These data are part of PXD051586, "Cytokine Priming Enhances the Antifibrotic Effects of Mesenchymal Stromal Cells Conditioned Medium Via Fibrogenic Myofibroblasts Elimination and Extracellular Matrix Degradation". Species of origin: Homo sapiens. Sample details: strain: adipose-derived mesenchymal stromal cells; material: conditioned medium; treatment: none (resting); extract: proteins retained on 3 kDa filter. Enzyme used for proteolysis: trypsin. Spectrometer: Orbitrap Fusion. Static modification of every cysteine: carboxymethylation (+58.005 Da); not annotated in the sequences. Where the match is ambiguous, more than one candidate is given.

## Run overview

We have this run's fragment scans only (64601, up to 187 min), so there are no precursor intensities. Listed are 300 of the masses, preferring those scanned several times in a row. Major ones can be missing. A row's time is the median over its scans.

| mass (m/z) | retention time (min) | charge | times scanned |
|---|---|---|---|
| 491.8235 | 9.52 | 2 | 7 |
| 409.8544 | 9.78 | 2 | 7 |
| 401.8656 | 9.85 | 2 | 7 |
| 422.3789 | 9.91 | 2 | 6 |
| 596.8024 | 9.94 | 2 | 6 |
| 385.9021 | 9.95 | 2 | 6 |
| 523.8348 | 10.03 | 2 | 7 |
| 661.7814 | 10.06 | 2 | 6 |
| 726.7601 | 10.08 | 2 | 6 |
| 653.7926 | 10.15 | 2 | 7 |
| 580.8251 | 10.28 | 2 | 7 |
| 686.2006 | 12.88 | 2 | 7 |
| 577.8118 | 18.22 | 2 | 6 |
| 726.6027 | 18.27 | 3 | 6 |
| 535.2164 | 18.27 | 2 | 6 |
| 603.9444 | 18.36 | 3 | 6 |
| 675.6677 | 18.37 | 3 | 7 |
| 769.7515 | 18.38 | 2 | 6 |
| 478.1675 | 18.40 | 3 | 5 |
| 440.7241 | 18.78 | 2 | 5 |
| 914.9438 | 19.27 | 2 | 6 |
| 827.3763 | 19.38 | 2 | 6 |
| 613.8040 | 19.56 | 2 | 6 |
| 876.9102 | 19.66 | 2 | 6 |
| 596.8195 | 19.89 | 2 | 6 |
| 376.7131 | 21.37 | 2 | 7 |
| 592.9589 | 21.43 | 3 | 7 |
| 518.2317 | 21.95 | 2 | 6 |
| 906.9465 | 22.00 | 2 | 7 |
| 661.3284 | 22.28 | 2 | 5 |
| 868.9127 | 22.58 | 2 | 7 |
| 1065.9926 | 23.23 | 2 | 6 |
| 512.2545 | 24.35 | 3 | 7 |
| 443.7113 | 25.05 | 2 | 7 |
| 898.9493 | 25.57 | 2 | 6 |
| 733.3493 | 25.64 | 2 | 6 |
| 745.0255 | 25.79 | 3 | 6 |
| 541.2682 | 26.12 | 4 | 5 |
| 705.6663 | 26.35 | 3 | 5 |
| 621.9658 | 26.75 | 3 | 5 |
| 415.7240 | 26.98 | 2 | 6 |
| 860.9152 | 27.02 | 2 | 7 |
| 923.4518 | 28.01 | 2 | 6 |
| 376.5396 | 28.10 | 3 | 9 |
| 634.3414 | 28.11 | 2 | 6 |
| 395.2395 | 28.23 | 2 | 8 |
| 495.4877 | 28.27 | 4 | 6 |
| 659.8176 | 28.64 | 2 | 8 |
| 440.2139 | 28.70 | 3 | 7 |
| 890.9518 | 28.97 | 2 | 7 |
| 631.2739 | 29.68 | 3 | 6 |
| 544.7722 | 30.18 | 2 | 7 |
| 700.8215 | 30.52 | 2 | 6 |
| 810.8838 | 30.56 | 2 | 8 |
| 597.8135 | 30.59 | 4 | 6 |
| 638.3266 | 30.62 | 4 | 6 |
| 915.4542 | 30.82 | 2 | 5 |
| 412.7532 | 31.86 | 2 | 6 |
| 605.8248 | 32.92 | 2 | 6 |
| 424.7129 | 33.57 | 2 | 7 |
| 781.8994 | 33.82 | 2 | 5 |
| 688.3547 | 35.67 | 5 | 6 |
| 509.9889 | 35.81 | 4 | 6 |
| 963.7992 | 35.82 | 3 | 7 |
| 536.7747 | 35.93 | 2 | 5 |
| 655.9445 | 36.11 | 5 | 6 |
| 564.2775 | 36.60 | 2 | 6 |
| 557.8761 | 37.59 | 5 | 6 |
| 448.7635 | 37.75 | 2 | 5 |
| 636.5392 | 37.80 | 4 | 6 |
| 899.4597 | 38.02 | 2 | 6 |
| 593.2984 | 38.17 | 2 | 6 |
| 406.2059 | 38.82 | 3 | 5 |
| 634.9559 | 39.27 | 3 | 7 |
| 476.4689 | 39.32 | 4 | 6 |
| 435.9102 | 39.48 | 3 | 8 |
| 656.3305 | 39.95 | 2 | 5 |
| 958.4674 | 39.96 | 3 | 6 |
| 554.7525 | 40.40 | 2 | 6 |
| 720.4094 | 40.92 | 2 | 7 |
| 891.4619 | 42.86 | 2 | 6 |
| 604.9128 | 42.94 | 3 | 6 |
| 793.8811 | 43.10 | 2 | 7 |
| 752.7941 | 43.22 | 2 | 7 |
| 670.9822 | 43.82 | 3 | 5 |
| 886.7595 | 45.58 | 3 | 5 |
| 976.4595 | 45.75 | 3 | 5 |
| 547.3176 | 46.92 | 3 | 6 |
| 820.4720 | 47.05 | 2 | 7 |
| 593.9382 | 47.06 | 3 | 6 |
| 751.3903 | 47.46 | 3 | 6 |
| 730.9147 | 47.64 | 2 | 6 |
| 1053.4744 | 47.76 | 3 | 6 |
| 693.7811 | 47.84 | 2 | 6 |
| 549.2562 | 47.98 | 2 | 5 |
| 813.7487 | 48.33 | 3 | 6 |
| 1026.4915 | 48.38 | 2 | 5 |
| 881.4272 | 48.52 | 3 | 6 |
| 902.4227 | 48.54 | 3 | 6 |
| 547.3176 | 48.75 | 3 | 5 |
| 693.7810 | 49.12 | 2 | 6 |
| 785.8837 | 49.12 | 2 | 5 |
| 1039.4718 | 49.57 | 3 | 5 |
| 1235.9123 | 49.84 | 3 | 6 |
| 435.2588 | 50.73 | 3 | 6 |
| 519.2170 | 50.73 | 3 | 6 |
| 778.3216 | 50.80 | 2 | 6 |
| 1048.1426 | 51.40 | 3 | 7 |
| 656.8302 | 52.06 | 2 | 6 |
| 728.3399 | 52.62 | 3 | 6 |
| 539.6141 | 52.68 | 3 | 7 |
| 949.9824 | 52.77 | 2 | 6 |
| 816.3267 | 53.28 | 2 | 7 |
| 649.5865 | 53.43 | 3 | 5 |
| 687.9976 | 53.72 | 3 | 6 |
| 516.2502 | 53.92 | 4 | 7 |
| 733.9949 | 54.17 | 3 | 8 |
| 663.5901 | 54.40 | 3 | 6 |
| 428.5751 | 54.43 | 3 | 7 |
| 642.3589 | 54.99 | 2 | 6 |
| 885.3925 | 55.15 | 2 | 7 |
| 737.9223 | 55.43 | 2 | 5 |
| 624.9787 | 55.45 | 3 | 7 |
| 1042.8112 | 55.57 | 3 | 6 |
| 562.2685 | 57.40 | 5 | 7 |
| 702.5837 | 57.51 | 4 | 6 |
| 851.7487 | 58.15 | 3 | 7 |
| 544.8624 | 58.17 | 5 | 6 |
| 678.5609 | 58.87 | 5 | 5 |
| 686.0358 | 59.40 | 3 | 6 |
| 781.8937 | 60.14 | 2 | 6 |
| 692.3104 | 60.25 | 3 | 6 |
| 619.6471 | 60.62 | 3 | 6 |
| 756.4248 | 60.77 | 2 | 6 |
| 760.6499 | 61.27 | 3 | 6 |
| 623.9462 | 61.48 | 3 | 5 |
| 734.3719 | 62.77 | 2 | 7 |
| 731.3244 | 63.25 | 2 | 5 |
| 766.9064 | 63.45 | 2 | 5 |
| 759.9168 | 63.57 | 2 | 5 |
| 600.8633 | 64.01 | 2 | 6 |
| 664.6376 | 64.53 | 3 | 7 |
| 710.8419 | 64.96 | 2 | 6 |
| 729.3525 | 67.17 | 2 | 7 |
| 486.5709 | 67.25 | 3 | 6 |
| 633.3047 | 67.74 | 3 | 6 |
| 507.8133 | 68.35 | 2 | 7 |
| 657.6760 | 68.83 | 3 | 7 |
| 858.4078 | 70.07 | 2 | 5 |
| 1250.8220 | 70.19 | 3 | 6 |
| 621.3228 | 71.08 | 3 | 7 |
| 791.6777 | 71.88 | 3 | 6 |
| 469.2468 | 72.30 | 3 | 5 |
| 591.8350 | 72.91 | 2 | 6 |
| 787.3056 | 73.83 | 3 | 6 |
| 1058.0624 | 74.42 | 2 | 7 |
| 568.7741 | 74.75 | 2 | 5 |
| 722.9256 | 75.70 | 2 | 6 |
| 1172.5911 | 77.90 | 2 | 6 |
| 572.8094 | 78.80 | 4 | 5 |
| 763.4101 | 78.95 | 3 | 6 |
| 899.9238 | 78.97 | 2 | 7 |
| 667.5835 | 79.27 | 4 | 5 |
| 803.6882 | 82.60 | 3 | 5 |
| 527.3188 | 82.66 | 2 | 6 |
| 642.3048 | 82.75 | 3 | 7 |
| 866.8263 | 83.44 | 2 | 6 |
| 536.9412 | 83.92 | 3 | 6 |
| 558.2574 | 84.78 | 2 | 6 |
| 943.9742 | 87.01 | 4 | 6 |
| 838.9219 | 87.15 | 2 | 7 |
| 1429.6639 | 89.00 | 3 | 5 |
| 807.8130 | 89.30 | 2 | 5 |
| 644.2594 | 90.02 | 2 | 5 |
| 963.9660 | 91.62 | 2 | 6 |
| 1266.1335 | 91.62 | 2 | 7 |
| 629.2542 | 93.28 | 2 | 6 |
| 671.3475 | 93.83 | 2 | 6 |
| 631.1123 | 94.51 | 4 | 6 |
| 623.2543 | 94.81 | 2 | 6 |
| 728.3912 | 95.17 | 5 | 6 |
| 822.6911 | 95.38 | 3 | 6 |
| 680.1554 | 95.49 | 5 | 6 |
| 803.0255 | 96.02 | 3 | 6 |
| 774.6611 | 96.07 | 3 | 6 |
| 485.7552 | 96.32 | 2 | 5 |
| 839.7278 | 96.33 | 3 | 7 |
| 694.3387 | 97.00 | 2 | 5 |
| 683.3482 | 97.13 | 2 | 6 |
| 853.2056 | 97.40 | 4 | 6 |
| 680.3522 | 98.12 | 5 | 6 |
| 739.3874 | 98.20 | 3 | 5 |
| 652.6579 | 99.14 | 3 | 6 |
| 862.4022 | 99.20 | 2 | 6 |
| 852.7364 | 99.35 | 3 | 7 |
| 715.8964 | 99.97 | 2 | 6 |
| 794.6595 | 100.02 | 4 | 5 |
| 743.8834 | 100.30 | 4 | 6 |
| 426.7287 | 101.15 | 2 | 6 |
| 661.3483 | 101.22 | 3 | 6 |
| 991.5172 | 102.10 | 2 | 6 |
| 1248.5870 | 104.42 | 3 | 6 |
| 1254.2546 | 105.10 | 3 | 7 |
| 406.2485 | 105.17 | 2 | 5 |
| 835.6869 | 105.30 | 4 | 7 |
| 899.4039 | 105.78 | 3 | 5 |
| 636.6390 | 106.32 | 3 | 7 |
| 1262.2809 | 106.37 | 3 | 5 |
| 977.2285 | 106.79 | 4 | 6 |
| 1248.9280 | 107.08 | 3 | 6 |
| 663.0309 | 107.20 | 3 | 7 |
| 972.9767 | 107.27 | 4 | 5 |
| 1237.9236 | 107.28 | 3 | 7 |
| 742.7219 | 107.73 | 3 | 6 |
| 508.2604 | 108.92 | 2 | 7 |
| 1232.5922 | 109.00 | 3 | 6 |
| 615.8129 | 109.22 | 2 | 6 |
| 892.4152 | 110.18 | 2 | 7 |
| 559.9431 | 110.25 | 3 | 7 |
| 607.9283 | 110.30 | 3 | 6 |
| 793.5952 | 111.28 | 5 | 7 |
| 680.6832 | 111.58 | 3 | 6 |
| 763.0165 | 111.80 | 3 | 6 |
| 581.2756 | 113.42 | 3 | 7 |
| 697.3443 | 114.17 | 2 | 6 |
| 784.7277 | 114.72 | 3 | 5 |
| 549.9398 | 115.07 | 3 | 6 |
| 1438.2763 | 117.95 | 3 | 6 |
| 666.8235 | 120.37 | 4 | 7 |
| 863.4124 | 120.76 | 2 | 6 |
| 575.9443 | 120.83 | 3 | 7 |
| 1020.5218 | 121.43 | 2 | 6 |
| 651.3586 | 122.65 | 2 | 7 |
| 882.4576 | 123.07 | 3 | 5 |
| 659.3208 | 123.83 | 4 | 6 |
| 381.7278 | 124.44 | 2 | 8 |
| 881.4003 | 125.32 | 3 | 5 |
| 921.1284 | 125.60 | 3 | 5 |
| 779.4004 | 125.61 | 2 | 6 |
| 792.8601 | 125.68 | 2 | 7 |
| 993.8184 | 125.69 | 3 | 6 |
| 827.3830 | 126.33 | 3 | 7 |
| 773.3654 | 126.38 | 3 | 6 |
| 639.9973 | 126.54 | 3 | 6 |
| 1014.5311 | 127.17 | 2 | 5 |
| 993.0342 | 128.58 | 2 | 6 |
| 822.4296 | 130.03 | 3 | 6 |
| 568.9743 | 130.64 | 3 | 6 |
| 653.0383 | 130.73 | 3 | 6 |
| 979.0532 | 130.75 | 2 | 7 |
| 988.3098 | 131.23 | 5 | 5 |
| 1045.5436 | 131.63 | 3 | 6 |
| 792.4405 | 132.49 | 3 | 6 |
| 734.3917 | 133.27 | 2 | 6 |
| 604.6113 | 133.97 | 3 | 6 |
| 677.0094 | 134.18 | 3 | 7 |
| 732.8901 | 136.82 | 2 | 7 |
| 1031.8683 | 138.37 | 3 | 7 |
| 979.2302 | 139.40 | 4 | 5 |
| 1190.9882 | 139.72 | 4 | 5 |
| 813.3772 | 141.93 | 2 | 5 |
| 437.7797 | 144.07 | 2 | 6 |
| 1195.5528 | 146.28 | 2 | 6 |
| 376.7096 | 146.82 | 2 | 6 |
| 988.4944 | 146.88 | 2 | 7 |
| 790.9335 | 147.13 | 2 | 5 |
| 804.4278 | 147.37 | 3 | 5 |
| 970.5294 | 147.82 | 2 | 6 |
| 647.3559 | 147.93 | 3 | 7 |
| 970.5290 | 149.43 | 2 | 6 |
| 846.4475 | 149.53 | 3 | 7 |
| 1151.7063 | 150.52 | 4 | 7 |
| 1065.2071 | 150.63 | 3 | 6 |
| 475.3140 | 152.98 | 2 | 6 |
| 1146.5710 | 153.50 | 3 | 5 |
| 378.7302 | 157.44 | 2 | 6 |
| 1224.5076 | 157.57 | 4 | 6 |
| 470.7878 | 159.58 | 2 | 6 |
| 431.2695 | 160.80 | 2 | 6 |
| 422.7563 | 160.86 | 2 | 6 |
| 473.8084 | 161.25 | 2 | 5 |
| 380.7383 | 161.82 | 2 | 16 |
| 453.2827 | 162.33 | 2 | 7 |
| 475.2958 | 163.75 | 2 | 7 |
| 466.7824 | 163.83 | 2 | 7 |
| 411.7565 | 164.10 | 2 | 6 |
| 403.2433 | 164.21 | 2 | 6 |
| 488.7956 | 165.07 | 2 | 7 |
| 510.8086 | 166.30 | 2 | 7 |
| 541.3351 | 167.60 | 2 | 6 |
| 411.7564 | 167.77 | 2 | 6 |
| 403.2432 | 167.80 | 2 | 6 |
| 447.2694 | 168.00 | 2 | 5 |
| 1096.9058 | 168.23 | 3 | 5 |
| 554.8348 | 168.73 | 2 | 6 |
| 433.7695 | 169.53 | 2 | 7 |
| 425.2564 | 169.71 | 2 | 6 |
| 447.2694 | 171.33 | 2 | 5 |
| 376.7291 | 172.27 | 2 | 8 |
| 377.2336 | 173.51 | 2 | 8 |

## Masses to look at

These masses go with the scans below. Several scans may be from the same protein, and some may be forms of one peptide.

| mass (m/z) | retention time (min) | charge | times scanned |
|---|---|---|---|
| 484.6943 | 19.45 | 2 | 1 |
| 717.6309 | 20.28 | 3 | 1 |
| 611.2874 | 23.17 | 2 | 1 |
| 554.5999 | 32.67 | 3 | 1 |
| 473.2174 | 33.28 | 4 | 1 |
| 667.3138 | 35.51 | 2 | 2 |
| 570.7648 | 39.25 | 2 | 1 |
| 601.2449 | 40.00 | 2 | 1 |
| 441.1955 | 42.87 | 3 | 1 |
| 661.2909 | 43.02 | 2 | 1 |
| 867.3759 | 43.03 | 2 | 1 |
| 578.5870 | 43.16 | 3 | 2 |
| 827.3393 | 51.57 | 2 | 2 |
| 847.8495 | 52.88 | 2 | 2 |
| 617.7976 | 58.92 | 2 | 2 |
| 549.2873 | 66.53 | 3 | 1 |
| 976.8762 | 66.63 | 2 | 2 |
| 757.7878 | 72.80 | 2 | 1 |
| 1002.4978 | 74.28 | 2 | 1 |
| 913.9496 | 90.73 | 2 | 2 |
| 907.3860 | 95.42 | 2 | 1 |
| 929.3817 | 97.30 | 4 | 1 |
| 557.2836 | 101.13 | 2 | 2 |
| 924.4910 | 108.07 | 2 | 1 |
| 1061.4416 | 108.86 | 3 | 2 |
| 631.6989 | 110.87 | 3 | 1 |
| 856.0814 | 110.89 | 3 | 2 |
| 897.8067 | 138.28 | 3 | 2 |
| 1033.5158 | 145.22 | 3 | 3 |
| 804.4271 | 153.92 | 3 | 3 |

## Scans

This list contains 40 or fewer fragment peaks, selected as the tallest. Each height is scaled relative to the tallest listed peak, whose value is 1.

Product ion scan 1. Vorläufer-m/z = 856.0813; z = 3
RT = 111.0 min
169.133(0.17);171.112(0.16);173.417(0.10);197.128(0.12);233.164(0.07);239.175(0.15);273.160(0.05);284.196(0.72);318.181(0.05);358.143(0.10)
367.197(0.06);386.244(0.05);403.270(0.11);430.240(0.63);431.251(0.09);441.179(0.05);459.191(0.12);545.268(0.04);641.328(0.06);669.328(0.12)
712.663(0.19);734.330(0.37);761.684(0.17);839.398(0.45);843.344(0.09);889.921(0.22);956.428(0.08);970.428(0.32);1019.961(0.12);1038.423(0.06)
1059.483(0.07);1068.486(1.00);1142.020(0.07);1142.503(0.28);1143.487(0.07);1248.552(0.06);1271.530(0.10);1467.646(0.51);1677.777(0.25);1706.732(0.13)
Annotated peaks: 430.24 y(4), 545.27 y(5) +D, 843.34 y(7) +CH, 956.43 y(8) +L, 1271.53 y(11) +EGE, 1467.65 y(13) +PV, 734.33 y(13)(2+), 1677.78 y(15) +PL, 839.40 y(15)(2+), 889.92 y(16)(2+) +T, 970.43 y(17)(2+) +C, 1019.96 y(18)(2+) +V, 1068.49 y(19)(2+) +P, 1142.02 y(20)(2+) +F, 761.68 y(20)(3+), 171.11 b(2) +GL, 284.20 b(3) +L, 1059.48 y(19)-18(2+), 169.13 internal PV-28, 197.13 internal PV, 358.14 internal PVC, 459.19 internal PVCT, 669.33 internal PVCTPL
Peptide: GLLFPVCTPLPVEGELCHDPASR
Estimated confidence: 0.99
Source protein: Dickkopf-related protein 3 (DKK3, Q9UBP4)

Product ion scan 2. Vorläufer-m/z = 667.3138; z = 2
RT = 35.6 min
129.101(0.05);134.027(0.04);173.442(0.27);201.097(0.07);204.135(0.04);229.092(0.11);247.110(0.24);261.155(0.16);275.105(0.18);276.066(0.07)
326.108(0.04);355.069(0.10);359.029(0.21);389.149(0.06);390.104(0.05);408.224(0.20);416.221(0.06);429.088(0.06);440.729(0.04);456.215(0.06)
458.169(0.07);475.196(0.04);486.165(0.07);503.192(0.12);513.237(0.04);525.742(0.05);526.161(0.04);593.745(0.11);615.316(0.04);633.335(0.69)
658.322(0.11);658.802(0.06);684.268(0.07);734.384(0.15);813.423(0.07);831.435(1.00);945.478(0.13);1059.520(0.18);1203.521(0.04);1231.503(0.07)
Annotated peaks: 204.14 y(2) +GK, 261.16 y(3) +G, 408.22 y(4) +F, 633.34 y(6) +PQ, 734.38 y(7) +T, 831.44 y(8) +P, 416.22 y(8)(2+), 945.48 y(9) +N, 1059.52 y(10) +N, 275.11 b(2) +LC, 389.15 b(3) +N, 503.19 b(4) +N, 129.10 y(1)-18, 813.42 y(8)-18, 486.17 b(4)-17, 684.27 b(6)-17, 247.11 a(2), 475.20 a(4), 658.80 parent-17(2+), 201.10 internal NN-28, 229.09 internal NN, 276.07 internal CN
Peptide: LCNNPTPQFGGK
Estimated confidence: 0.99
Source protein: Thrombospondin-1 (THBS1, P07996)

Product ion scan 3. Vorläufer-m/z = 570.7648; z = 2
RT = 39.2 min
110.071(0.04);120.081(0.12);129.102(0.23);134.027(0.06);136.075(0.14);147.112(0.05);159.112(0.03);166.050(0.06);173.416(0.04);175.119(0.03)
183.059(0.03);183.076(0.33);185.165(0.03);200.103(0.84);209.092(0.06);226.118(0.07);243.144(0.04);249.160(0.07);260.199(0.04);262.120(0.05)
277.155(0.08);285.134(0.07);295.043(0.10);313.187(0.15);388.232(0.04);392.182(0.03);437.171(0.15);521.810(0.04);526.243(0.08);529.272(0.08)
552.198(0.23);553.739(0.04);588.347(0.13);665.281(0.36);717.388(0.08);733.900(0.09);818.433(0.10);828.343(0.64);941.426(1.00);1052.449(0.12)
Annotated peaks: 147.11 y(1) +K, 437.17 y(3) +CE, 552.20 y(4) +D, 665.28 y(5) +I, 828.34 y(6) +Y, 941.43 y(7) +L, 200.10 b(2) +AQ, 313.19 b(3) +L, 129.10 y(1)-18, 526.24 y(8)-18(2+), 183.08 b(2)-17, 249.16 internal LY-28, 277.16 internal LY, 392.18 internal YID, 136.08 Y immonium
Peptide: AQLYIDCEK
Estimated confidence: 0.99
Source protein: Thrombospondin-1 (THBS1, P07996)
Probable co-eluting peptide: CCTESLVNR, charge 2, m/z 570.74; its peaks: 175.12 y(1), 388.23 y(3), 588.35 y(5), 717.39 y(6), 818.43 y(7)

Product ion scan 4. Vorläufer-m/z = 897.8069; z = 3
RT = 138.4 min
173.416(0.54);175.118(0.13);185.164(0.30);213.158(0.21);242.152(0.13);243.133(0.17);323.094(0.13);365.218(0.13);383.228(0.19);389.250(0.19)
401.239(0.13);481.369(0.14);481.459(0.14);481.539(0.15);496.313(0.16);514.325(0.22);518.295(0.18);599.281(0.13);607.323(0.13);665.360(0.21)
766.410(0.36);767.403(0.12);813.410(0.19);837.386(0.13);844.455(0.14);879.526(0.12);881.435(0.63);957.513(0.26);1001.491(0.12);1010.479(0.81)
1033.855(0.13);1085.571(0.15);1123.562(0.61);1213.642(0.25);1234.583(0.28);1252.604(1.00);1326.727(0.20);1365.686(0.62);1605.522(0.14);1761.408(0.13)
Annotated peaks: 175.12 y(1) +R, 389.25 y(3) +TL, 518.30 y(4) +E, 665.36 y(5) +F, 766.41 y(6) +T, 881.44 y(7) +D, 1010.48 y(8) +E, 1123.56 y(9) +I, 1252.60 y(10) +E, 1365.69 y(11) +I, 213.16 b(2) +VI, 401.24 b(4) +ST, 514.33 b(5) +I, 957.51 b(9), 1085.57 b(10) +Q, 1213.64 b(11) +Q, 1326.73 b(12) +I, 1234.58 y(10)-18, 383.23 b(4)-18, 496.31 b(5)-18, 185.16 a(2), 242.15 internal IQ, 243.13 internal IE
Peptide: VISTITNN[Deamidated]IQQIIEIEDTFETLR
Estimated confidence: 0.50
Close rivals: VISTITN[Deamidated]NIQQIIEIEDTFETLR 0.45
The fragments leave the site open.
Source protein: Transforming growth factor-beta-induced protein ig-h3 (TGFBI, Q15582)

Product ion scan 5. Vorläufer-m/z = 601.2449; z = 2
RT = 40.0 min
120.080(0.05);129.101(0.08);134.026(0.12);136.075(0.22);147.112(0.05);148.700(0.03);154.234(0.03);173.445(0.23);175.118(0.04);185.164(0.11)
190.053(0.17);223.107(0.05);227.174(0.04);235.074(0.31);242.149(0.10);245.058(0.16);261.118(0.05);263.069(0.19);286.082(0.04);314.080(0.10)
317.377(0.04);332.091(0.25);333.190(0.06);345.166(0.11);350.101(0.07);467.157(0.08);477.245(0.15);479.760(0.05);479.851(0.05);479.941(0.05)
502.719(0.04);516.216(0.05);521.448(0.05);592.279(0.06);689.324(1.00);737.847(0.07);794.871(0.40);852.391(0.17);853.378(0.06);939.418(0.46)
Annotated peaks: 147.11 y(1) +K, 333.19 y(2) +W, 477.25 y(4) +GS, 689.32 y(6) +PD, 345.17 y(6)(2+), 852.39 y(7) +Y, 939.42 y(8) +S, 263.07 b(2) +CT, 350.10 b(3) +S, 129.10 y(1)-18, 245.06 b(2)-18, 332.09 b(3)-18, 134.03 a(1), 235.07 a(2), 136.08 Y immonium
Peptide: CTSYPDGSWK
Estimated confidence: 0.99
Source protein: Thrombospondin-1 (THBS1, P07996)

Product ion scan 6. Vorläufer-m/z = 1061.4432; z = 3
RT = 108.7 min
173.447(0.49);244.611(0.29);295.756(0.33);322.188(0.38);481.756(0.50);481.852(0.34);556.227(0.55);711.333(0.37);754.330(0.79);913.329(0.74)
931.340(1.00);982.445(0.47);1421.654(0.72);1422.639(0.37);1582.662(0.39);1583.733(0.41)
Annotated peaks: 322.19 y(2) +FR, 754.33 y(6), 982.45 y(8) +DI, 1421.65 y(12), 711.33 y(12)(2+), 1582.66 y(13) +C, 931.34 b(8), 913.33 b(8)-18, 556.23 internal PDIDD
Peptide: DDFDHDSVPDIDDICPENVDISETDFR isolated at M+1
Estimated confidence: 0.60
Source protein: Thrombospondin-1 (THBS1, P07996), if the peptide is right

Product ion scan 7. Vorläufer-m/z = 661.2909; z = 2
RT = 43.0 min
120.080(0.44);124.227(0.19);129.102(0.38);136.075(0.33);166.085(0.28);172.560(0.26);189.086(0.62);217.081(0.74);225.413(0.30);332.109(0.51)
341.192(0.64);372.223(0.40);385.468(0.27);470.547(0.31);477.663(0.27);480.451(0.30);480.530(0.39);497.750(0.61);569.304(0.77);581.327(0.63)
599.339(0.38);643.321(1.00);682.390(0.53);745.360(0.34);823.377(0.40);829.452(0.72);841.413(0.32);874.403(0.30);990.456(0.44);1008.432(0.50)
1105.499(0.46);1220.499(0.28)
Annotated peaks: 341.19 y(3) +HGK, 569.30 y(5) +LD, 682.39 y(6) +I, 829.45 y(7) +F, 990.46 y(8) +C, 1105.50 y(9) +D, 217.08 b(2) +SE, 332.11 b(3) +D, 129.10 y(1)-18, 189.09 a(2), 120.08 F immonium
Peptide: SEDCFILDHGK
Estimated confidence: 0.99
Source protein: Gelsolin (GSN, P06396)

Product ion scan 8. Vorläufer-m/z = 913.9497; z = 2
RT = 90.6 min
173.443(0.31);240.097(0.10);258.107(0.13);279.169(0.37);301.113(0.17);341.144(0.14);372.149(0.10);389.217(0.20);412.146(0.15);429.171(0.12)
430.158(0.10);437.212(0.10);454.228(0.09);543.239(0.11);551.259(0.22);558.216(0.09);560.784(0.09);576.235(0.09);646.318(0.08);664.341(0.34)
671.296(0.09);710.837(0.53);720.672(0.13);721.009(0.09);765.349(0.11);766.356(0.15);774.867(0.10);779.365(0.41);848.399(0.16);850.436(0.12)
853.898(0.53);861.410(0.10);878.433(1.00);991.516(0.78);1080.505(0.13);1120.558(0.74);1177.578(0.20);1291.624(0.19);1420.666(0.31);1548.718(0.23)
Annotated peaks: 279.17 y(2) +FI, 437.21 b(4), 551.26 b(5) +N, 664.34 b(6) +I, 779.37 b(7) +D, 878.43 b(8) +V, 991.52 b(9) +L, 1120.56 b(10) +E, 560.78 b(10)(2+), 1177.58 b(11) +G, 1291.62 b(12) +N, 646.32 b(12)(2+), 1420.67 b(13) +E, 710.84 b(13)(2+), 1548.72 b(14) +Q, 774.87 b(14)(2+), 848.40 b(15)(2+) +F, 389.22 y(3)-18, 861.41 b(8)-17, 766.36 b(14)-17(2+), 850.44 a(8), 240.10 internal EQ-18, 258.11 internal EQ, 301.11 internal EGN, 372.15 internal NEQ, 429.17 internal GNEQ, 430.16 internal EGNE
Peptide: LGEHNIDVLEGNEQFI
Estimated confidence: 0.99
Source protein: Trypsin (P00761, Sus scrofa), a common contaminant

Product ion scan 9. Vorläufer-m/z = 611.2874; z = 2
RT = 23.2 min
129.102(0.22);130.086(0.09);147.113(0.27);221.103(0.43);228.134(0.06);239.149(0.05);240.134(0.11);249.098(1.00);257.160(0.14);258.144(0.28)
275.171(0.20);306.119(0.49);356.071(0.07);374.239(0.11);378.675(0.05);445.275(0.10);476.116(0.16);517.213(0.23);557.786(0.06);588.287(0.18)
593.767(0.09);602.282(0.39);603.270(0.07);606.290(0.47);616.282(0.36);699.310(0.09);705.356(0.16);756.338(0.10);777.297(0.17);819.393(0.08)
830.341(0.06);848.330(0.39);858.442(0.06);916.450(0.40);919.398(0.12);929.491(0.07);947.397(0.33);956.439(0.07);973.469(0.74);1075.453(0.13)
Annotated peaks: 147.11 y(1) +K, 275.17 y(2) +Q, 374.24 y(3) +V, 445.28 y(4) +A, 606.29 y(5) +C, 705.36 y(6) +V, 819.39 y(7) +N, 916.45 y(8) +P, 973.47 y(9) +G, 249.10 b(2) +[Gln->pyro-Glu]-QH, 306.12 b(3) +G, 517.21 b(5) +PN, 616.28 b(6) +V, 777.30 b(7) +C, 848.33 b(8) +A, 947.40 b(9) +V, 1075.45 b(10) +Q, 129.10 y(1)-18, 130.09 y(1)-17, 257.16 y(2)-18, 258.14 y(2)-17, 956.44 y(9)-17, 221.10 a(2), 588.29 a(6), 602.28 parent-18(2+), 228.13 internal VQ
Peptide: [Gln->pyro-Glu]-QHGPNVCAVQK
Estimated confidence: 0.99
Source protein: Transforming growth factor-beta-induced protein ig-h3 (TGFBI, Q15582)

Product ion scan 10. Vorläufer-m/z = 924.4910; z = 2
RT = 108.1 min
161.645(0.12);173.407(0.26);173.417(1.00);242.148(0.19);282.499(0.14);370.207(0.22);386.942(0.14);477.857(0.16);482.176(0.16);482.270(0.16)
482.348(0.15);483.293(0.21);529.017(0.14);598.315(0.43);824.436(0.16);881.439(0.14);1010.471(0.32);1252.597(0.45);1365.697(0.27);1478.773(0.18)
Annotated peaks: 881.44 y(7), 1010.47 y(8) +E, 1252.60 y(10) +EI, 1365.70 y(11) +I, 1478.77 y(12) +I, 242.15 b(2) +IQ, 370.21 b(3) +Q, 483.29 b(4) +I
Peptide: IQQIIEIEDTFETLR
Estimated confidence: 0.90
Source protein: Transforming growth factor-beta-induced protein ig-h3 (TGFBI, Q15582)

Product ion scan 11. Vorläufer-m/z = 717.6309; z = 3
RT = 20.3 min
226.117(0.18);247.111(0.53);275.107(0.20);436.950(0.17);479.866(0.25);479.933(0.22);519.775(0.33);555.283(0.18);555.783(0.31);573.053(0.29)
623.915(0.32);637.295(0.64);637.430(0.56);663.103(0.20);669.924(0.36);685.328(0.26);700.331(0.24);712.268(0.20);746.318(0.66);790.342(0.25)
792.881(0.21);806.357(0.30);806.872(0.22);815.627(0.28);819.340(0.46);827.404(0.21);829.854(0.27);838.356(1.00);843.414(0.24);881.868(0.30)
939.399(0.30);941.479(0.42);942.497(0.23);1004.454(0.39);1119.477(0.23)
Annotated peaks: 819.34 y(7), 1004.45 y(9) +GK, 1119.48 y(10) +N[Deamidated], 746.32 y(13)(2+) +PQM[Oxidation], 838.36 y(15)(2+) +PS, 881.87 y(16)(2+) +S, 275.11 b(2) +LC, 806.36 y(15)-64(2+), 829.85 y(15)-17(2+), 247.11 a(2)
Peptide: LCNSPSPQM[Oxidation]N[Deamidated]GKPCEGEAR
Estimated confidence: 0.70
Close rivals: LCNSPSP[Oxidation]QMN[Deamidated]GKPCEGEAR 0.20
The fragments leave the site open.
Source protein: Thrombospondin-1 (THBS1, P07996)

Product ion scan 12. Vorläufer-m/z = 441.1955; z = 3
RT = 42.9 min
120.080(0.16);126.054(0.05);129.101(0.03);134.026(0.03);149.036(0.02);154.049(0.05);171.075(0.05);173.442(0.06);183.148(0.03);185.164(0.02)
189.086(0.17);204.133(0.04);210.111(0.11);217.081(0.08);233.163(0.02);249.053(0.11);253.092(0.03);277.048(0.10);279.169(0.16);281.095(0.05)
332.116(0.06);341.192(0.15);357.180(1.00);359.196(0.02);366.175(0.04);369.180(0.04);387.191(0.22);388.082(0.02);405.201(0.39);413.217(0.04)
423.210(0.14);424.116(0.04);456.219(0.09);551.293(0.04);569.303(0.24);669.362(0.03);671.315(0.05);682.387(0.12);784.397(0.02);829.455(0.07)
The same neutral mass as scan 7, at another charge and at about the same time. The peaks in common include scan 7's b(2), y(3), y(5), y(6) and y(7).
Annotated peaks: 204.13 y(2) +GK, 341.19 y(3) +H, 456.22 y(4) +D, 569.30 y(5) +L, 682.39 y(6) +I, 829.46 y(7) +F, 217.08 b(2) +SE, 129.10 y(1)-18, 551.29 y(5)-18, 189.09 a(2), 366.18 internal LDH, 424.12 internal DCF, 120.08 F immonium
Peptide: SEDCFILDHGK
Estimated confidence: 0.99
Source protein: Gelsolin (GSN, P06396)

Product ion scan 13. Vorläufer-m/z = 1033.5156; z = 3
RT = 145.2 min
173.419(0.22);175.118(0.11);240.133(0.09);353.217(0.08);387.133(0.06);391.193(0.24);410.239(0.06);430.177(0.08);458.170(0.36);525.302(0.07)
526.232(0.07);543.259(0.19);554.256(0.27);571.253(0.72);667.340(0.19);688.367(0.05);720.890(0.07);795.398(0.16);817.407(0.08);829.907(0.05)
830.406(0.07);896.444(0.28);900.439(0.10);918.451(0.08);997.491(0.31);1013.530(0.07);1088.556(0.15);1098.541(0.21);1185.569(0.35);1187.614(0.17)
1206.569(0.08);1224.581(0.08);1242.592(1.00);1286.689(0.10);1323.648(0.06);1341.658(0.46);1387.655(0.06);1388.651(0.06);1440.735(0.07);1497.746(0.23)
Annotated peaks: 175.12 y(1) +R, 391.19 y(3) +TD, 554.26 y(4) +Y, 667.34 y(5) +L, 795.40 y(6) +Q, 896.44 y(7) +T, 997.49 y(8) +T, 1098.54 y(9) +T, 1185.57 y(10) +S, 1242.59 y(11) +G, 1341.66 y(12) +V, 1440.74 y(13) +V, 1497.75 y(14) +G, 387.13 b(4), 458.17 b(5) +A, 571.25 b(6) +L, 1387.66 b(13), 1224.58 y(11)-18, 1323.65 y(12)-18, 430.18 a(5), 543.26 a(6), 240.13 internal PAA, 353.22 internal PAAL, 525.30 internal PLSNL, 688.37 internal PLSNLY, 1388.65 b(13) 13C
Peptide: GCPAALPLSNLYETLGVVGSTTTQLYTDR
Estimated confidence: 0.99
Source protein: Transforming growth factor-beta-induced protein ig-h3 (TGFBI, Q15582)

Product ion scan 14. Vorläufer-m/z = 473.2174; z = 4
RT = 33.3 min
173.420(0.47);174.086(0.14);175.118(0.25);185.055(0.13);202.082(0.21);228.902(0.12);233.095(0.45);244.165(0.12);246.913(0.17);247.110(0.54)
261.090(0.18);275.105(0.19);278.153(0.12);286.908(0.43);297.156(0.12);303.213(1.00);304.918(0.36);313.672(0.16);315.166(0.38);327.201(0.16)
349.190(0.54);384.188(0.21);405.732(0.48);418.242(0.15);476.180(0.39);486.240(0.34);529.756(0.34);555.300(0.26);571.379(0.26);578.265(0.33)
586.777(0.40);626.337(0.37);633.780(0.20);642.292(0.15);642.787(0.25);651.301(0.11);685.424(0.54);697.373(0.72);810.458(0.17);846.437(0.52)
Annotated peaks: 175.12 y(1) +R, 303.21 y(2) +K, 418.24 y(3) +D, 555.30 y(4) +H, 278.15 y(4)(2+), 626.34 y(5) +A, 313.67 y(5)(2+), 697.37 y(6) +A, 349.19 y(6)(2+), 810.46 y(7) +I, 405.73 y(7)(2+), 486.24 y(8)(2+) +C, 529.76 y(9)(2+) +S, 586.78 y(10)(2+) +N, 651.30 y(11)(2+) +E, 202.08 b(2) +NS, 315.17 b(3) +L, 476.18 b(4) +C, 578.27 y(10)-17(2+), 642.29 y(11)-18(2+), 642.79 y(11)-17(2+), 185.06 b(2)-17, 297.16 b(3)-18, 174.09 a(2), 247.11 internal LC-28, 275.11 internal LC
Peptide: NSLCIENSCIAAHDKR
Estimated confidence: 0.99
Source protein: Transforming growth factor-beta-induced protein ig-h3 (TGFBI, Q15582)

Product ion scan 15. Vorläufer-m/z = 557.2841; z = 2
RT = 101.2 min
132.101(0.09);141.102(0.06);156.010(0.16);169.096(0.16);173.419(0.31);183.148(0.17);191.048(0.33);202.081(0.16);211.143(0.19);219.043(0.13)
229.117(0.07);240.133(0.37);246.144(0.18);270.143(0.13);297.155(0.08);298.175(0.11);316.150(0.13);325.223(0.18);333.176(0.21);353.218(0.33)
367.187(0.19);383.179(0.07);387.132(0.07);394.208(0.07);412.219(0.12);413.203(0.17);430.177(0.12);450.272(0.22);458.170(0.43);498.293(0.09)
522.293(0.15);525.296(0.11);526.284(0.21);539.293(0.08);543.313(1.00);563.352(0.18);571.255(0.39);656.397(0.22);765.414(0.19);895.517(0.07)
Relative to scan 13, the neutral mass is about 1984.97 Da lighter. Recurring here: scan 13's b(4), b(5) and b(6).
Annotated peaks: 132.10 y(1) +L, 246.14 y(2) +N, 333.18 y(3) +S, 543.31 y(5) +PL, 656.40 y(6) +L, 895.52 y(9) +PAA, 219.04 b(2) +GC, 387.13 b(4) +PA, 458.17 b(5) +A, 571.26 b(6) +L, 229.12 y(2)-17, 316.15 y(3)-17, 525.30 y(5)-18, 526.28 y(5)-17, 191.05 a(2), 430.18 a(5), 141.10 internal PA-28, 169.10 internal PA, 183.15 internal LP-28, 202.08 internal SN, 211.14 internal LP, 240.13 internal PAA, 298.18 internal PLS, 353.22 internal PAAL, 412.22 internal PLSN, 450.27 internal PAALP, 563.35 internal PAALPL
Peptide: GCPAALPLSNL
Estimated confidence: 0.99
Source protein: Transforming growth factor-beta-induced protein ig-h3 (TGFBI, Q15582)

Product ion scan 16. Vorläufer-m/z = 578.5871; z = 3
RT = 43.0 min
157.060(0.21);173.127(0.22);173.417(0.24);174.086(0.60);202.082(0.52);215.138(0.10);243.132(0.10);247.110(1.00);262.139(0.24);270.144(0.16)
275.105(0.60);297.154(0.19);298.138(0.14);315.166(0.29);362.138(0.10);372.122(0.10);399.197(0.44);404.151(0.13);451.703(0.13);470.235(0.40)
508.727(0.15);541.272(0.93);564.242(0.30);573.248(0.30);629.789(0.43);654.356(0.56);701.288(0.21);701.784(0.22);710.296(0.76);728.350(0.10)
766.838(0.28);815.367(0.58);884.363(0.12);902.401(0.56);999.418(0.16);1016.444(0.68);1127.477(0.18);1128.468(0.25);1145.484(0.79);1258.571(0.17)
Compared with scan 14, the neutral mass is about 156.10 Da lighter. Shared peaks include that scan's b(2) and b(3). Shifted by that mass: scan 14's y(3) to 262.14 (y(2) here), y(4) to 399.20 (y(3) here), y(5) to 470.24 (y(4) here), y(6) to 541.27 (y(5) here), y(7) to 654.36 (y(6) here).
Annotated peaks: 262.14 y(2) +DK, 399.20 y(3) +H, 470.24 y(4) +A, 541.27 y(5) +A, 654.36 y(6) +I, 815.37 y(7) +C, 902.40 y(8) +S, 451.70 y(8)(2+), 1016.44 y(9) +N, 508.73 y(9)(2+), 1145.48 y(10) +E, 573.25 y(10)(2+), 1258.57 y(11) +I, 629.79 y(11)(2+), 710.30 y(12)(2+) +C, 766.84 y(13)(2+) +L, 202.08 b(2) +NS, 315.17 b(3) +L, 999.42 y(9)-17, 1127.48 y(10)-18, 1128.47 y(10)-17, 564.24 y(10)-18(2+), 701.78 y(12)-17(2+), 297.15 b(3)-18, 298.14 b(3)-17, 174.09 a(2), 215.14 internal IE-28, 243.13 internal IE, 247.11 internal LC-28, 275.11 internal LC, 362.14 internal SLC
Peptide: NSLCIENSCIAAHDK
Estimated confidence: 0.99
Source protein: Transforming growth factor-beta-induced protein ig-h3 (TGFBI, Q15582)

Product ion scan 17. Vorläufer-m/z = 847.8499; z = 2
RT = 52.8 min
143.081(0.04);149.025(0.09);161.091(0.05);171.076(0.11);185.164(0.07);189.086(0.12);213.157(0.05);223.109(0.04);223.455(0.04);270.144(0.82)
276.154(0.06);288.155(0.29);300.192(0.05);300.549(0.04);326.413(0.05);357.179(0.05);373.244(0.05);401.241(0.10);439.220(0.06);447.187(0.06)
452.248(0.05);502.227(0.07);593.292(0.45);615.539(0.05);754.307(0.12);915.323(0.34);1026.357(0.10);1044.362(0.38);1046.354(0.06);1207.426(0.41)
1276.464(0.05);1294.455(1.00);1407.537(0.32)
Annotated peaks: 276.15 y(2) +EK, 439.22 y(3) +Y, 593.29 y(5) +PG, 754.31 y(6) +C, 915.32 y(7) +C, 1044.36 y(8) +E, 1207.43 y(9) +Y, 1294.46 y(10) +S, 1407.54 y(11) +I, 189.09 b(2) +ST, 288.16 b(3) +V, 401.24 b(4) +I, 1026.36 y(8)-18, 171.08 b(2)-18, 270.14 b(3)-18, 161.09 a(2), 373.24 a(4), 185.16 internal VI-28, 213.16 internal VI, 300.19 internal VIS, 447.19 internal PGYE
Peptide: STVISYECCPGYEK
Estimated confidence: 0.99
Source protein: Transforming growth factor-beta-induced protein ig-h3 (TGFBI, Q15582)

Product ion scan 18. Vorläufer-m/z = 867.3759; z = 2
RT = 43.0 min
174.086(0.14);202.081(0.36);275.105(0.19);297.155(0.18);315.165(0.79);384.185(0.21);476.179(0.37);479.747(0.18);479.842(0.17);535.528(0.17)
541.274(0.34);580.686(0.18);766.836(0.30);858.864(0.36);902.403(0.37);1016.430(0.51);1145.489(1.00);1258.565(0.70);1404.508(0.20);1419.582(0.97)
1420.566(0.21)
The same neutral mass as scan 16, at another charge and at about the same time. The peaks in common include scan 16's b(2), b(3), y(5), y(8), y(9), y(10), y(11) and y(13)(2+).
Annotated peaks: 541.27 y(5), 902.40 y(8) +SCI, 1016.43 y(9) +N, 1145.49 y(10) +E, 1258.57 y(11) +I, 1419.58 y(12) +C, 766.84 y(13)(2+) +L, 202.08 b(2) +NS, 315.17 b(3) +L, 476.18 b(4) +C, 297.16 b(3)-18, 174.09 a(2), 858.86 parent-17(2+), 275.11 internal LC
Peptide: NSLCIENSCIAAHDK
Estimated confidence: 0.99
Source protein: Transforming growth factor-beta-induced protein ig-h3 (TGFBI, Q15582)

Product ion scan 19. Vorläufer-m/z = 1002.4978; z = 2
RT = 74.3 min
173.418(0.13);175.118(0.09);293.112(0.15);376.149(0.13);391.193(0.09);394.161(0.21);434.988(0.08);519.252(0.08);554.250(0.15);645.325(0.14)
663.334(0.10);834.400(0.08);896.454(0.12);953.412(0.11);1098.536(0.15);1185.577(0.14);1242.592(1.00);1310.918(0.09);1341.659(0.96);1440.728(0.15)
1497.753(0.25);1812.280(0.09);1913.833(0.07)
Against scan 13, the neutral mass is about 1094.54 Da lighter. The peaks in common include that scan's y(4), y(7), y(9), y(10), y(11), y(12), y(13) and y(14). Moved by the same mass: scan 13's b(13) to 293.11 (b(2) here).
Annotated peaks: 175.12 y(1) +R, 391.19 y(3) +TD, 554.25 y(4) +Y, 896.45 y(7) +TQL, 1098.54 y(9) +TT, 1185.58 y(10) +S, 1242.59 y(11) +G, 1341.66 y(12) +V, 1440.73 y(13) +V, 1497.75 y(14) +G, 293.11 b(2) +YE, 394.16 b(3) +T, 663.33 b(6) +LGV, 376.15 b(3)-18, 645.33 b(6)-18
Peptide: YETLGVVGSTTTQLYTDR
Estimated confidence: 0.99
Source protein: Transforming growth factor-beta-induced protein ig-h3 (TGFBI, Q15582)

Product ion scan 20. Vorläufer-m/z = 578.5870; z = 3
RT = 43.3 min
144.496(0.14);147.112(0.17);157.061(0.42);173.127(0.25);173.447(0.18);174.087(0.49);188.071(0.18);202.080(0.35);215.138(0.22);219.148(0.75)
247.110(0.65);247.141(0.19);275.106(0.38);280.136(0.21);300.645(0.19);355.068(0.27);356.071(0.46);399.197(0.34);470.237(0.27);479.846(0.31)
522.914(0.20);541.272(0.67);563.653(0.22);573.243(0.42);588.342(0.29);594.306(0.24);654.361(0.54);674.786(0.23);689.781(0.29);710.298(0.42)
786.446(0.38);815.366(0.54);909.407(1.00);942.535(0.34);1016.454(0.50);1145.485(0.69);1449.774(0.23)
The same precursor as scan 16 and at about the same time. Shared peaks include that scan's y(4), y(5), y(6), y(7), y(9), y(10), y(10)(2+) and y(12)(2+).
Annotated peaks: 147.11 y(1) +K, 399.20 y(3) +HD, 470.24 y(4) +A, 541.27 y(5) +A, 654.36 y(6) +I, 815.37 y(7) +C, 1016.45 y(9) +NS, 1145.49 y(10) +E, 573.24 y(10)(2+), 710.30 y(12)(2+) +CI, 202.08 b(2) +NS, 174.09 a(2)
Peptide: NSLCIENSCIAAHDK
Estimated confidence: 0.99
Source protein: Transforming growth factor-beta-induced protein ig-h3 (TGFBI, Q15582)

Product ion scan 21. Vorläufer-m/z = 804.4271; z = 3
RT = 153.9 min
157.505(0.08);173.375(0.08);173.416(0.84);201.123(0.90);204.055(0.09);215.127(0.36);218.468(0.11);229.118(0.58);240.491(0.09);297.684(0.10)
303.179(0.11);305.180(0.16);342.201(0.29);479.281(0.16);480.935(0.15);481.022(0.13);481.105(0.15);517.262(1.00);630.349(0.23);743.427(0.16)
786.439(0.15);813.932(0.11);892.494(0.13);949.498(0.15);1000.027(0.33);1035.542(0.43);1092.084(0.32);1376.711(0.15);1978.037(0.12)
Annotated peaks: 305.18 y(3) +SAK, 517.26 y(5) +PD, 630.35 y(6) +I, 743.43 y(7) +L, 1376.71 y(12), 813.93 y(14)(2+) +IH, 949.50 y(17)(2+) +N[Deamidated]GV, 1000.03 y(18)(2+) +T, 1092.08 y(20)(2+) +LA, 229.12 b(2) +DI, 342.20 b(3) +L, 1035.54 b(10), 201.12 a(2)
Peptide: DILATN[Deamidated]GVIHYIDELLIPDSAK
Estimated confidence: 0.80
Source protein: Transforming growth factor-beta-induced protein ig-h3 (TGFBI, Q15582), if the peptide is right

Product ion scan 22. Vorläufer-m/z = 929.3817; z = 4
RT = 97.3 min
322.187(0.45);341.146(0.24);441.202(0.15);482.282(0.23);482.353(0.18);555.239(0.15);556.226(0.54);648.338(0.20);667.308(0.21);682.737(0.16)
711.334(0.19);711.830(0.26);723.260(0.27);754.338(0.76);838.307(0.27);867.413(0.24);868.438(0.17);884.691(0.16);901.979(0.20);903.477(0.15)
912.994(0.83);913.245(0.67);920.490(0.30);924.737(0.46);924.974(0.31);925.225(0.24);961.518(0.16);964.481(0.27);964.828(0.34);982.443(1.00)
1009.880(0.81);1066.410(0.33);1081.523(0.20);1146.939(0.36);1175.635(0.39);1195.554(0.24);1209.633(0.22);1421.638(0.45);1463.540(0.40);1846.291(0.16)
Annotated peaks: 322.19 y(2) +FR, 667.31 y(5) +ETD, 754.34 y(6) +S, 867.41 y(7) +I, 982.44 y(8) +D, 1081.52 y(9) +V, 1195.55 y(10) +N, 1421.64 y(12) +PE, 711.33 y(12)(2+), 682.74 b(12)(2+), 1463.54 b(13) +V, 838.31 b(15)(2+) +PD, 1009.88 b(18)(2+) +IDD, 1066.41 b(19)(2+) +I, 1146.94 b(20)(2+) +C, 723.26 b(13)-18(2+), 341.15 internal PEN, 555.24 internal PENVD, 556.23 internal PDIDD, 711.83 y(12)(2+) 13C
Peptide: GDACKDDFDHDSVPDIDDICPENVDISETDFR isolated at M+1
Estimated confidence: 0.90
Source protein: Thrombospondin-1 (THBS1, P07996)

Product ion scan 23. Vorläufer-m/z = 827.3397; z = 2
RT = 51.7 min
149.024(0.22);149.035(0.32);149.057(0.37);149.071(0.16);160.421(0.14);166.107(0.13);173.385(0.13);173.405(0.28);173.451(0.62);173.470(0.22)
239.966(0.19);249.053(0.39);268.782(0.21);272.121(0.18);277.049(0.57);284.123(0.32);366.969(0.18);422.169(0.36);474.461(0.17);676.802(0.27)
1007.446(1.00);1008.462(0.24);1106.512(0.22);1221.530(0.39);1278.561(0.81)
Annotated peaks: 422.17 y(3) +CNK, 1007.45 y(8), 1106.51 y(9) +V, 1221.53 y(10) +D, 1278.56 y(11) +G, 277.05 b(2) +DC, 249.05 a(2)
Peptide: DCVGDVTENQICNK
Estimated confidence: 0.90
Source protein: Thrombospondin-1 (THBS1, P07996)

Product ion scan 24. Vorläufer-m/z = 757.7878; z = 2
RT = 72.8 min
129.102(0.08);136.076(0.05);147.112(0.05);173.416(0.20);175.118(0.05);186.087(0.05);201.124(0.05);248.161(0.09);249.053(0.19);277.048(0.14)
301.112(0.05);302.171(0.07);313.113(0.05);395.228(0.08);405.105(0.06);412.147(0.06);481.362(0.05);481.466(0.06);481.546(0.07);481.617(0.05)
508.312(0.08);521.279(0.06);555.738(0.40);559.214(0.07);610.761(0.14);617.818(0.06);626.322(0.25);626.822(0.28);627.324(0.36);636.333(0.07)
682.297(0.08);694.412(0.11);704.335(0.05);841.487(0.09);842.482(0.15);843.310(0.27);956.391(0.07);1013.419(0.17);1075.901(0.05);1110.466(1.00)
Annotated peaks: 175.12 y(1) +R, 521.28 y(4) +AFQ, 682.30 y(5) +C, 843.31 y(6) +C, 956.39 y(7) +L, 1013.42 y(8) +G, 1110.47 y(9) +P, 555.74 y(9)(2+), 277.05 b(2) +DC, 405.11 b(3) +Q, 249.05 a(2)
Peptide: DCQPGLCCAFQR
Estimated confidence: 0.99
Source protein: Dickkopf-related protein 3 (DKK3, Q9UBP4)

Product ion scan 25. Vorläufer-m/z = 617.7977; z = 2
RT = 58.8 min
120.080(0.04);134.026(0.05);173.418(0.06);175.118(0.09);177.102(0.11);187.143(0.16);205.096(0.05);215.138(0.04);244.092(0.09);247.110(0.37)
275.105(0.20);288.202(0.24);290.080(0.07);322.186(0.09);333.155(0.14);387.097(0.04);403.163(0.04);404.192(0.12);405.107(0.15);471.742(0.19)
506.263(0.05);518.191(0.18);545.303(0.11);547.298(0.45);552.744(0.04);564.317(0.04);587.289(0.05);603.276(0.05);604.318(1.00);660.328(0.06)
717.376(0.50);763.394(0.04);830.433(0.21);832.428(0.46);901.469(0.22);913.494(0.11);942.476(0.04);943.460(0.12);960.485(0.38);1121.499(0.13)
Annotated peaks: 175.12 y(1) +R, 322.19 y(2) +F, 547.30 y(5) +PGA, 604.32 y(6) +G, 832.43 y(8) +DL, 960.49 y(9) +Q, 1121.50 y(10) +C, 275.11 b(2) +LC, 403.16 b(3) +Q, 518.19 b(4) +D, 587.29 y(6)-17, 942.48 y(9)-18, 943.46 y(9)-17, 471.74 y(9)-18(2+), 552.74 y(10)-17(2+), 247.11 a(2), 244.09 internal QD, 290.08 internal CQ, 405.11 internal CQD, 120.08 F immonium
Peptide: LCQDLGPGAFR
Estimated confidence: 0.99
Source protein: Alpha-2-antiplasmin (SERPINF2, P08697)
Probable co-eluting peptide: GFQALGDAADIR, charge 2, m/z 617.31; its peaks: 205.10 b(2), 288.20 y(2), 333.16 b(3), 404.19 b(4), 545.30 y(5), 660.33 y(6), 830.43 y(8), 901.47 y(9)

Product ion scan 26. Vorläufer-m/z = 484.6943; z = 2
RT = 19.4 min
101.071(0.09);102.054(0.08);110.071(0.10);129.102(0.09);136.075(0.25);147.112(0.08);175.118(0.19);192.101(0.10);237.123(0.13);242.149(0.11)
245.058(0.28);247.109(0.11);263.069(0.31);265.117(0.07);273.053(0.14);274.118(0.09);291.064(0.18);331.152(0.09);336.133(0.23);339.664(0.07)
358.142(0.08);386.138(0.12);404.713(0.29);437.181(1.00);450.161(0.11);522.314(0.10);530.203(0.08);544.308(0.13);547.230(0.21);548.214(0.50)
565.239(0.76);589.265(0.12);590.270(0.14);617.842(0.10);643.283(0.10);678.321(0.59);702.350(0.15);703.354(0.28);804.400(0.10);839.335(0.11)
Annotated peaks: 175.12 y(1) +R, 336.13 y(2) +C, 437.18 y(3) +T, 565.24 y(4) +Q, 678.32 y(5) +L, 339.66 y(5)(2+), 839.34 y(6) +C, 291.06 b(2) +EC, 547.23 y(4)-18, 548.21 y(4)-17, 274.12 y(4)-18(2+), 331.15 y(5)-17(2+), 273.05 b(2)-18, 386.14 b(3)-18, 102.05 a(1), 263.07 a(2), 242.15 internal LQ, 101.07 Q immonium
Peptide: ECLQTCR
Estimated confidence: 0.99
Source protein: Protein AMBP (AMBP, P02760)

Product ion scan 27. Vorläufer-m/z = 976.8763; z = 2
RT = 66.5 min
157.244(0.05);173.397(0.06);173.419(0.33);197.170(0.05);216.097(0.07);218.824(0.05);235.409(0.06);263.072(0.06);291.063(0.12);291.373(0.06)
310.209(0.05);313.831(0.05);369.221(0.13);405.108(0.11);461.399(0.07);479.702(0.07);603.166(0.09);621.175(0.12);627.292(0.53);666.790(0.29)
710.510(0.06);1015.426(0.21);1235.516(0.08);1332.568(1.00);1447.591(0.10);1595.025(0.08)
Annotated peaks: 369.22 y(3) +PPR, 627.29 y(5) +PC, 1015.43 y(8) +NCL, 1235.52 y(10) +GY, 1332.57 y(11) +P, 666.79 y(11)(2+), 1447.59 y(12) +D, 291.06 b(2) +CE, 405.11 b(3) +N, 621.18 b(5) +TD, 603.17 b(5)-18, 263.07 a(2), 216.10 internal NT
Peptide: CENTDPGYNCLPCPPR
Estimated confidence: 0.99
Source protein: Thrombospondin-1 (THBS1, P07996)

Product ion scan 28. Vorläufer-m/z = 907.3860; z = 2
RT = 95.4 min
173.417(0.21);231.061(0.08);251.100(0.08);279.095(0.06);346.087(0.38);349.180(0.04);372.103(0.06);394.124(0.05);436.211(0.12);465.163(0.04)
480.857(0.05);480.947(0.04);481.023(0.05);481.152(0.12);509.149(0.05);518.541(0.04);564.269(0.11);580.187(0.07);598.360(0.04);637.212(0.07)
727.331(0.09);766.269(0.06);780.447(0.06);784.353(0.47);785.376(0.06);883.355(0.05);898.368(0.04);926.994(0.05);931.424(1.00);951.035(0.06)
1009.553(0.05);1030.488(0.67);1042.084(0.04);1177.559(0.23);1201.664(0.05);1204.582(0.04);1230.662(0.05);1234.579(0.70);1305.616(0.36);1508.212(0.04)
Annotated peaks: 349.18 y(3) +SSR, 436.21 y(4) +S, 564.27 y(5) +Q, 727.33 y(6) +Y, 784.35 y(7) +G, 931.42 y(8) +F, 1030.49 y(9) +V, 1177.56 y(10) +F, 1234.58 y(11) +G, 1305.62 y(12) +A, 231.06 b(2) +DD, 346.09 b(3) +D, 509.15 b(4) +Y, 580.19 b(5) +A, 637.21 b(6) +G, 883.36 b(8) +FV, 766.27 b(7)-18, 481.15 a(4), 898.37 parent-18(2+), 251.10 internal DY-28, 279.10 internal DY, 394.12 internal DDY, 465.16 internal DDYA
Peptide: DDDYAGFVFGYQSSSR
Estimated confidence: 0.99
Source protein: Thrombospondin-1 (THBS1, P07996) (or a close relative)

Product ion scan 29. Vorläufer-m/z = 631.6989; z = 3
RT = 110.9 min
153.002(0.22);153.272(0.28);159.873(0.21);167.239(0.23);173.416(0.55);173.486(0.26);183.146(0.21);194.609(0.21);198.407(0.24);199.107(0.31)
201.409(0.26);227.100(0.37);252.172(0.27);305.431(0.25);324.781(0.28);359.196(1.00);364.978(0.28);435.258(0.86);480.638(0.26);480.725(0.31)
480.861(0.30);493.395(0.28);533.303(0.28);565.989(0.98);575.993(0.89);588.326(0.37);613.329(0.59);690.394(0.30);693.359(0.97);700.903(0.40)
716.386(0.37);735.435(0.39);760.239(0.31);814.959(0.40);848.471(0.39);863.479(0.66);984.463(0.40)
Annotated peaks: none made
Peptide: unidentified

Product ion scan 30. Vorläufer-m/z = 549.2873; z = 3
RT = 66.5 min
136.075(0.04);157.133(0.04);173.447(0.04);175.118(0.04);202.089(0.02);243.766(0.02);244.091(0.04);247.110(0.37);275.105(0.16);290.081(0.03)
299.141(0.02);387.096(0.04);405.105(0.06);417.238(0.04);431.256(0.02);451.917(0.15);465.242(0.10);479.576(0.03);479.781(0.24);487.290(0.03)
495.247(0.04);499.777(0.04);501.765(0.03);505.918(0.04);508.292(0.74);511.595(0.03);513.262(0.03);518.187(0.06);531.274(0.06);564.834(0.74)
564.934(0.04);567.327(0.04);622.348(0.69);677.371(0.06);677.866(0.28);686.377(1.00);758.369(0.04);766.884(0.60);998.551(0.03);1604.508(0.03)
Relative to scan 25, this peptide measures about 411.26 Da heavier. Recurring here: that scan's b(2), b(4) and y(1).
Annotated peaks: 175.12 y(1) +R, 431.26 y(8)(2+), 479.78 y(9)(2+) +P, 508.29 y(10)(2+) +G, 564.83 y(11)(2+) +L, 622.35 y(12)(2+) +D, 686.38 y(13)(2+) +Q, 766.88 y(14)(2+) +C, 511.60 y(14)(3+), 275.11 b(2) +LC, 518.19 b(4) +QD, 998.55 y(10)-17, 499.78 y(10)-17(2+), 677.37 y(13)-18(2+), 677.87 y(13)-17(2+), 758.37 y(14)-17(2+), 247.11 a(2), 244.09 internal QD, 290.08 internal CQ, 405.11 internal CQD
Peptide: LCQDLGPGAFRLAAR
Estimated confidence: 0.99
Source protein: Alpha-2-antiplasmin (SERPINF2, P08697)

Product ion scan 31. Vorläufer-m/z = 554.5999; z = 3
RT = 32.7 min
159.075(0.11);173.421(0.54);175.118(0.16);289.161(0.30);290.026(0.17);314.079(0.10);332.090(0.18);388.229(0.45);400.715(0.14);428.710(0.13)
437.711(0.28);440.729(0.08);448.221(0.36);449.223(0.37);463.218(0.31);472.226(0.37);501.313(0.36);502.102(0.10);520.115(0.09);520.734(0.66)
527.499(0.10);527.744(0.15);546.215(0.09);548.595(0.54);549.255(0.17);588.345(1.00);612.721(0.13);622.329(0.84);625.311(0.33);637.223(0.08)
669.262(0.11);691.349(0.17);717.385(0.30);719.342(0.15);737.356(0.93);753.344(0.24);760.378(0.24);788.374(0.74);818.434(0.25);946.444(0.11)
Annotated peaks: 175.12 y(1) +R, 622.33 y(5), 737.36 y(6) +N[Deamidated], 437.71 y(7)(2+) +H, 753.34 y(12)(2+), 625.31 b(5), 788.37 b(6) +Y, 463.22 b(7)(2+) +H, 520.73 b(8)(2+) +N[Deamidated], 760.38 a(6), 548.60 parent-18(3+), 448.22 internal GVQY
Peptide: RPPLCYHN[Deamidated]GVQYR
Estimated confidence: 0.99
Source protein: Thrombospondin-1 (THBS1, P07996)

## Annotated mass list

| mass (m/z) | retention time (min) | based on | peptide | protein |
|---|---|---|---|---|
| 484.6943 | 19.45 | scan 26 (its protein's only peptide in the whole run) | ECLQTCR | AMBP (rests on one peptide) |
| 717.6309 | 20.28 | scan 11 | LCNSPSPQM[Oxidation]N[Deamidated]GKPCEGEAR (site uncertain) | THBS1 |
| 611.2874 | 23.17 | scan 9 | [Gln->pyro-Glu]-QHGPNVCAVQK | TGFBI |
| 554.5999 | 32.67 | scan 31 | RPPLCYHN[Deamidated]GVQYR | THBS1 |
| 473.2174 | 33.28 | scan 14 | NSLCIENSCIAAHDKR | TGFBI |
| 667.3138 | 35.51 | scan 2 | LCNNPTPQFGGK | THBS1 |
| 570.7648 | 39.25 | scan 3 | AQLYIDCEK | THBS1 |
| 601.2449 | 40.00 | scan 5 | CTSYPDGSWK | THBS1 |
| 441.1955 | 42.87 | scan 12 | SEDCFILDHGK | GSN |
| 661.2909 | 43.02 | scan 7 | SEDCFILDHGK | GSN |
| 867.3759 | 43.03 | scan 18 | NSLCIENSCIAAHDK | TGFBI |
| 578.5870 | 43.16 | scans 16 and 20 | NSLCIENSCIAAHDK | TGFBI |
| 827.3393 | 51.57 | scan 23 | DCVGDVTENQICNK | THBS1 |
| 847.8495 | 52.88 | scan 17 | STVISYECCPGYEK | TGFBI |
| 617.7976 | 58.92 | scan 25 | LCQDLGPGAFR | SERPINF2 |
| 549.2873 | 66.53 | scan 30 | LCQDLGPGAFRLAAR | SERPINF2 |
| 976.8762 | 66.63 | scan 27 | CENTDPGYNCLPCPPR | THBS1 |
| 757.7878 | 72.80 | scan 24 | DCQPGLCCAFQR | DKK3 |
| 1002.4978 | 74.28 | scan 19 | YETLGVVGSTTTQLYTDR | TGFBI |
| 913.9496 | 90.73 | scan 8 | LGEHNIDVLEGNEQFI | Trypsin (P00761) of Sus scrofa, a contaminant |
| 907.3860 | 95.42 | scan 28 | DDDYAGFVFGYQSSSR | THBS1 (or a close relative) |
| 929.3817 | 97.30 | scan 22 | GDACKDDFDHDSVPDIDDICPENVDISETDFR isolated at M+1 | THBS1 |
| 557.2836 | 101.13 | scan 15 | GCPAALPLSNL | TGFBI |
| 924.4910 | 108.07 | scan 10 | IQQIIEIEDTFETLR | TGFBI |
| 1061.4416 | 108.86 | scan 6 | DDFDHDSVPDIDDICPENVDISETDFR isolated at M+1 (uncertain) | THBS1, if the peptide is right |
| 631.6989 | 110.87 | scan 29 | unassigned | - |
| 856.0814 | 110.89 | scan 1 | GLLFPVCTPLPVEGELCHDPASR | DKK3 |
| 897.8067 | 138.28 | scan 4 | VISTITNN[Deamidated]IQQIIEIEDTFETLR (site uncertain) | TGFBI |
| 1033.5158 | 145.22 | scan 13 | GCPAALPLSNLYETLGVVGSTTTQLYTDR | TGFBI |
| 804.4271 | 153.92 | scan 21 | DILATN[Deamidated]GVIHYIDELLIPDSAK (uncertain) | TGFBI, if the peptide is right |

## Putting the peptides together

- Scans 1 and 24: 2 peptides of Dickkopf-related protein 3 (DKK3, Q9UBP4). These scans cover residues 213-247 of its 350 residues.
- Scans 2, 3, 5, 11, 22, 23, 27, 28 and 31: 9 peptides of Thrombospondin-1 (THBS1, P07996). These scans cover residues 165-173, 314-326, 461-479, 518-543, 562-571, 608-623, 927-958 and 1019-1034 of its 1170 residues. 1 of the peptides could also come from a close relative. Scan 6 may belong here too.
- Scans 4, 9, 10, 13, 14, 15, 16, 17, 18, 19 and 20: 9 peptides of Transforming growth factor-beta-induced protein ig-h3 (TGFBI, Q15582). These scans cover residues 43-53, 77-90, 96-124, 235-257 and 470-485 of its 683 residues. Scan 21 may belong here too.
- Scans 25 and 30: 2 peptides of Alpha-2-antiplasmin (SERPINF2, P08697). These scans cover residues 151-165 of its 491 residues.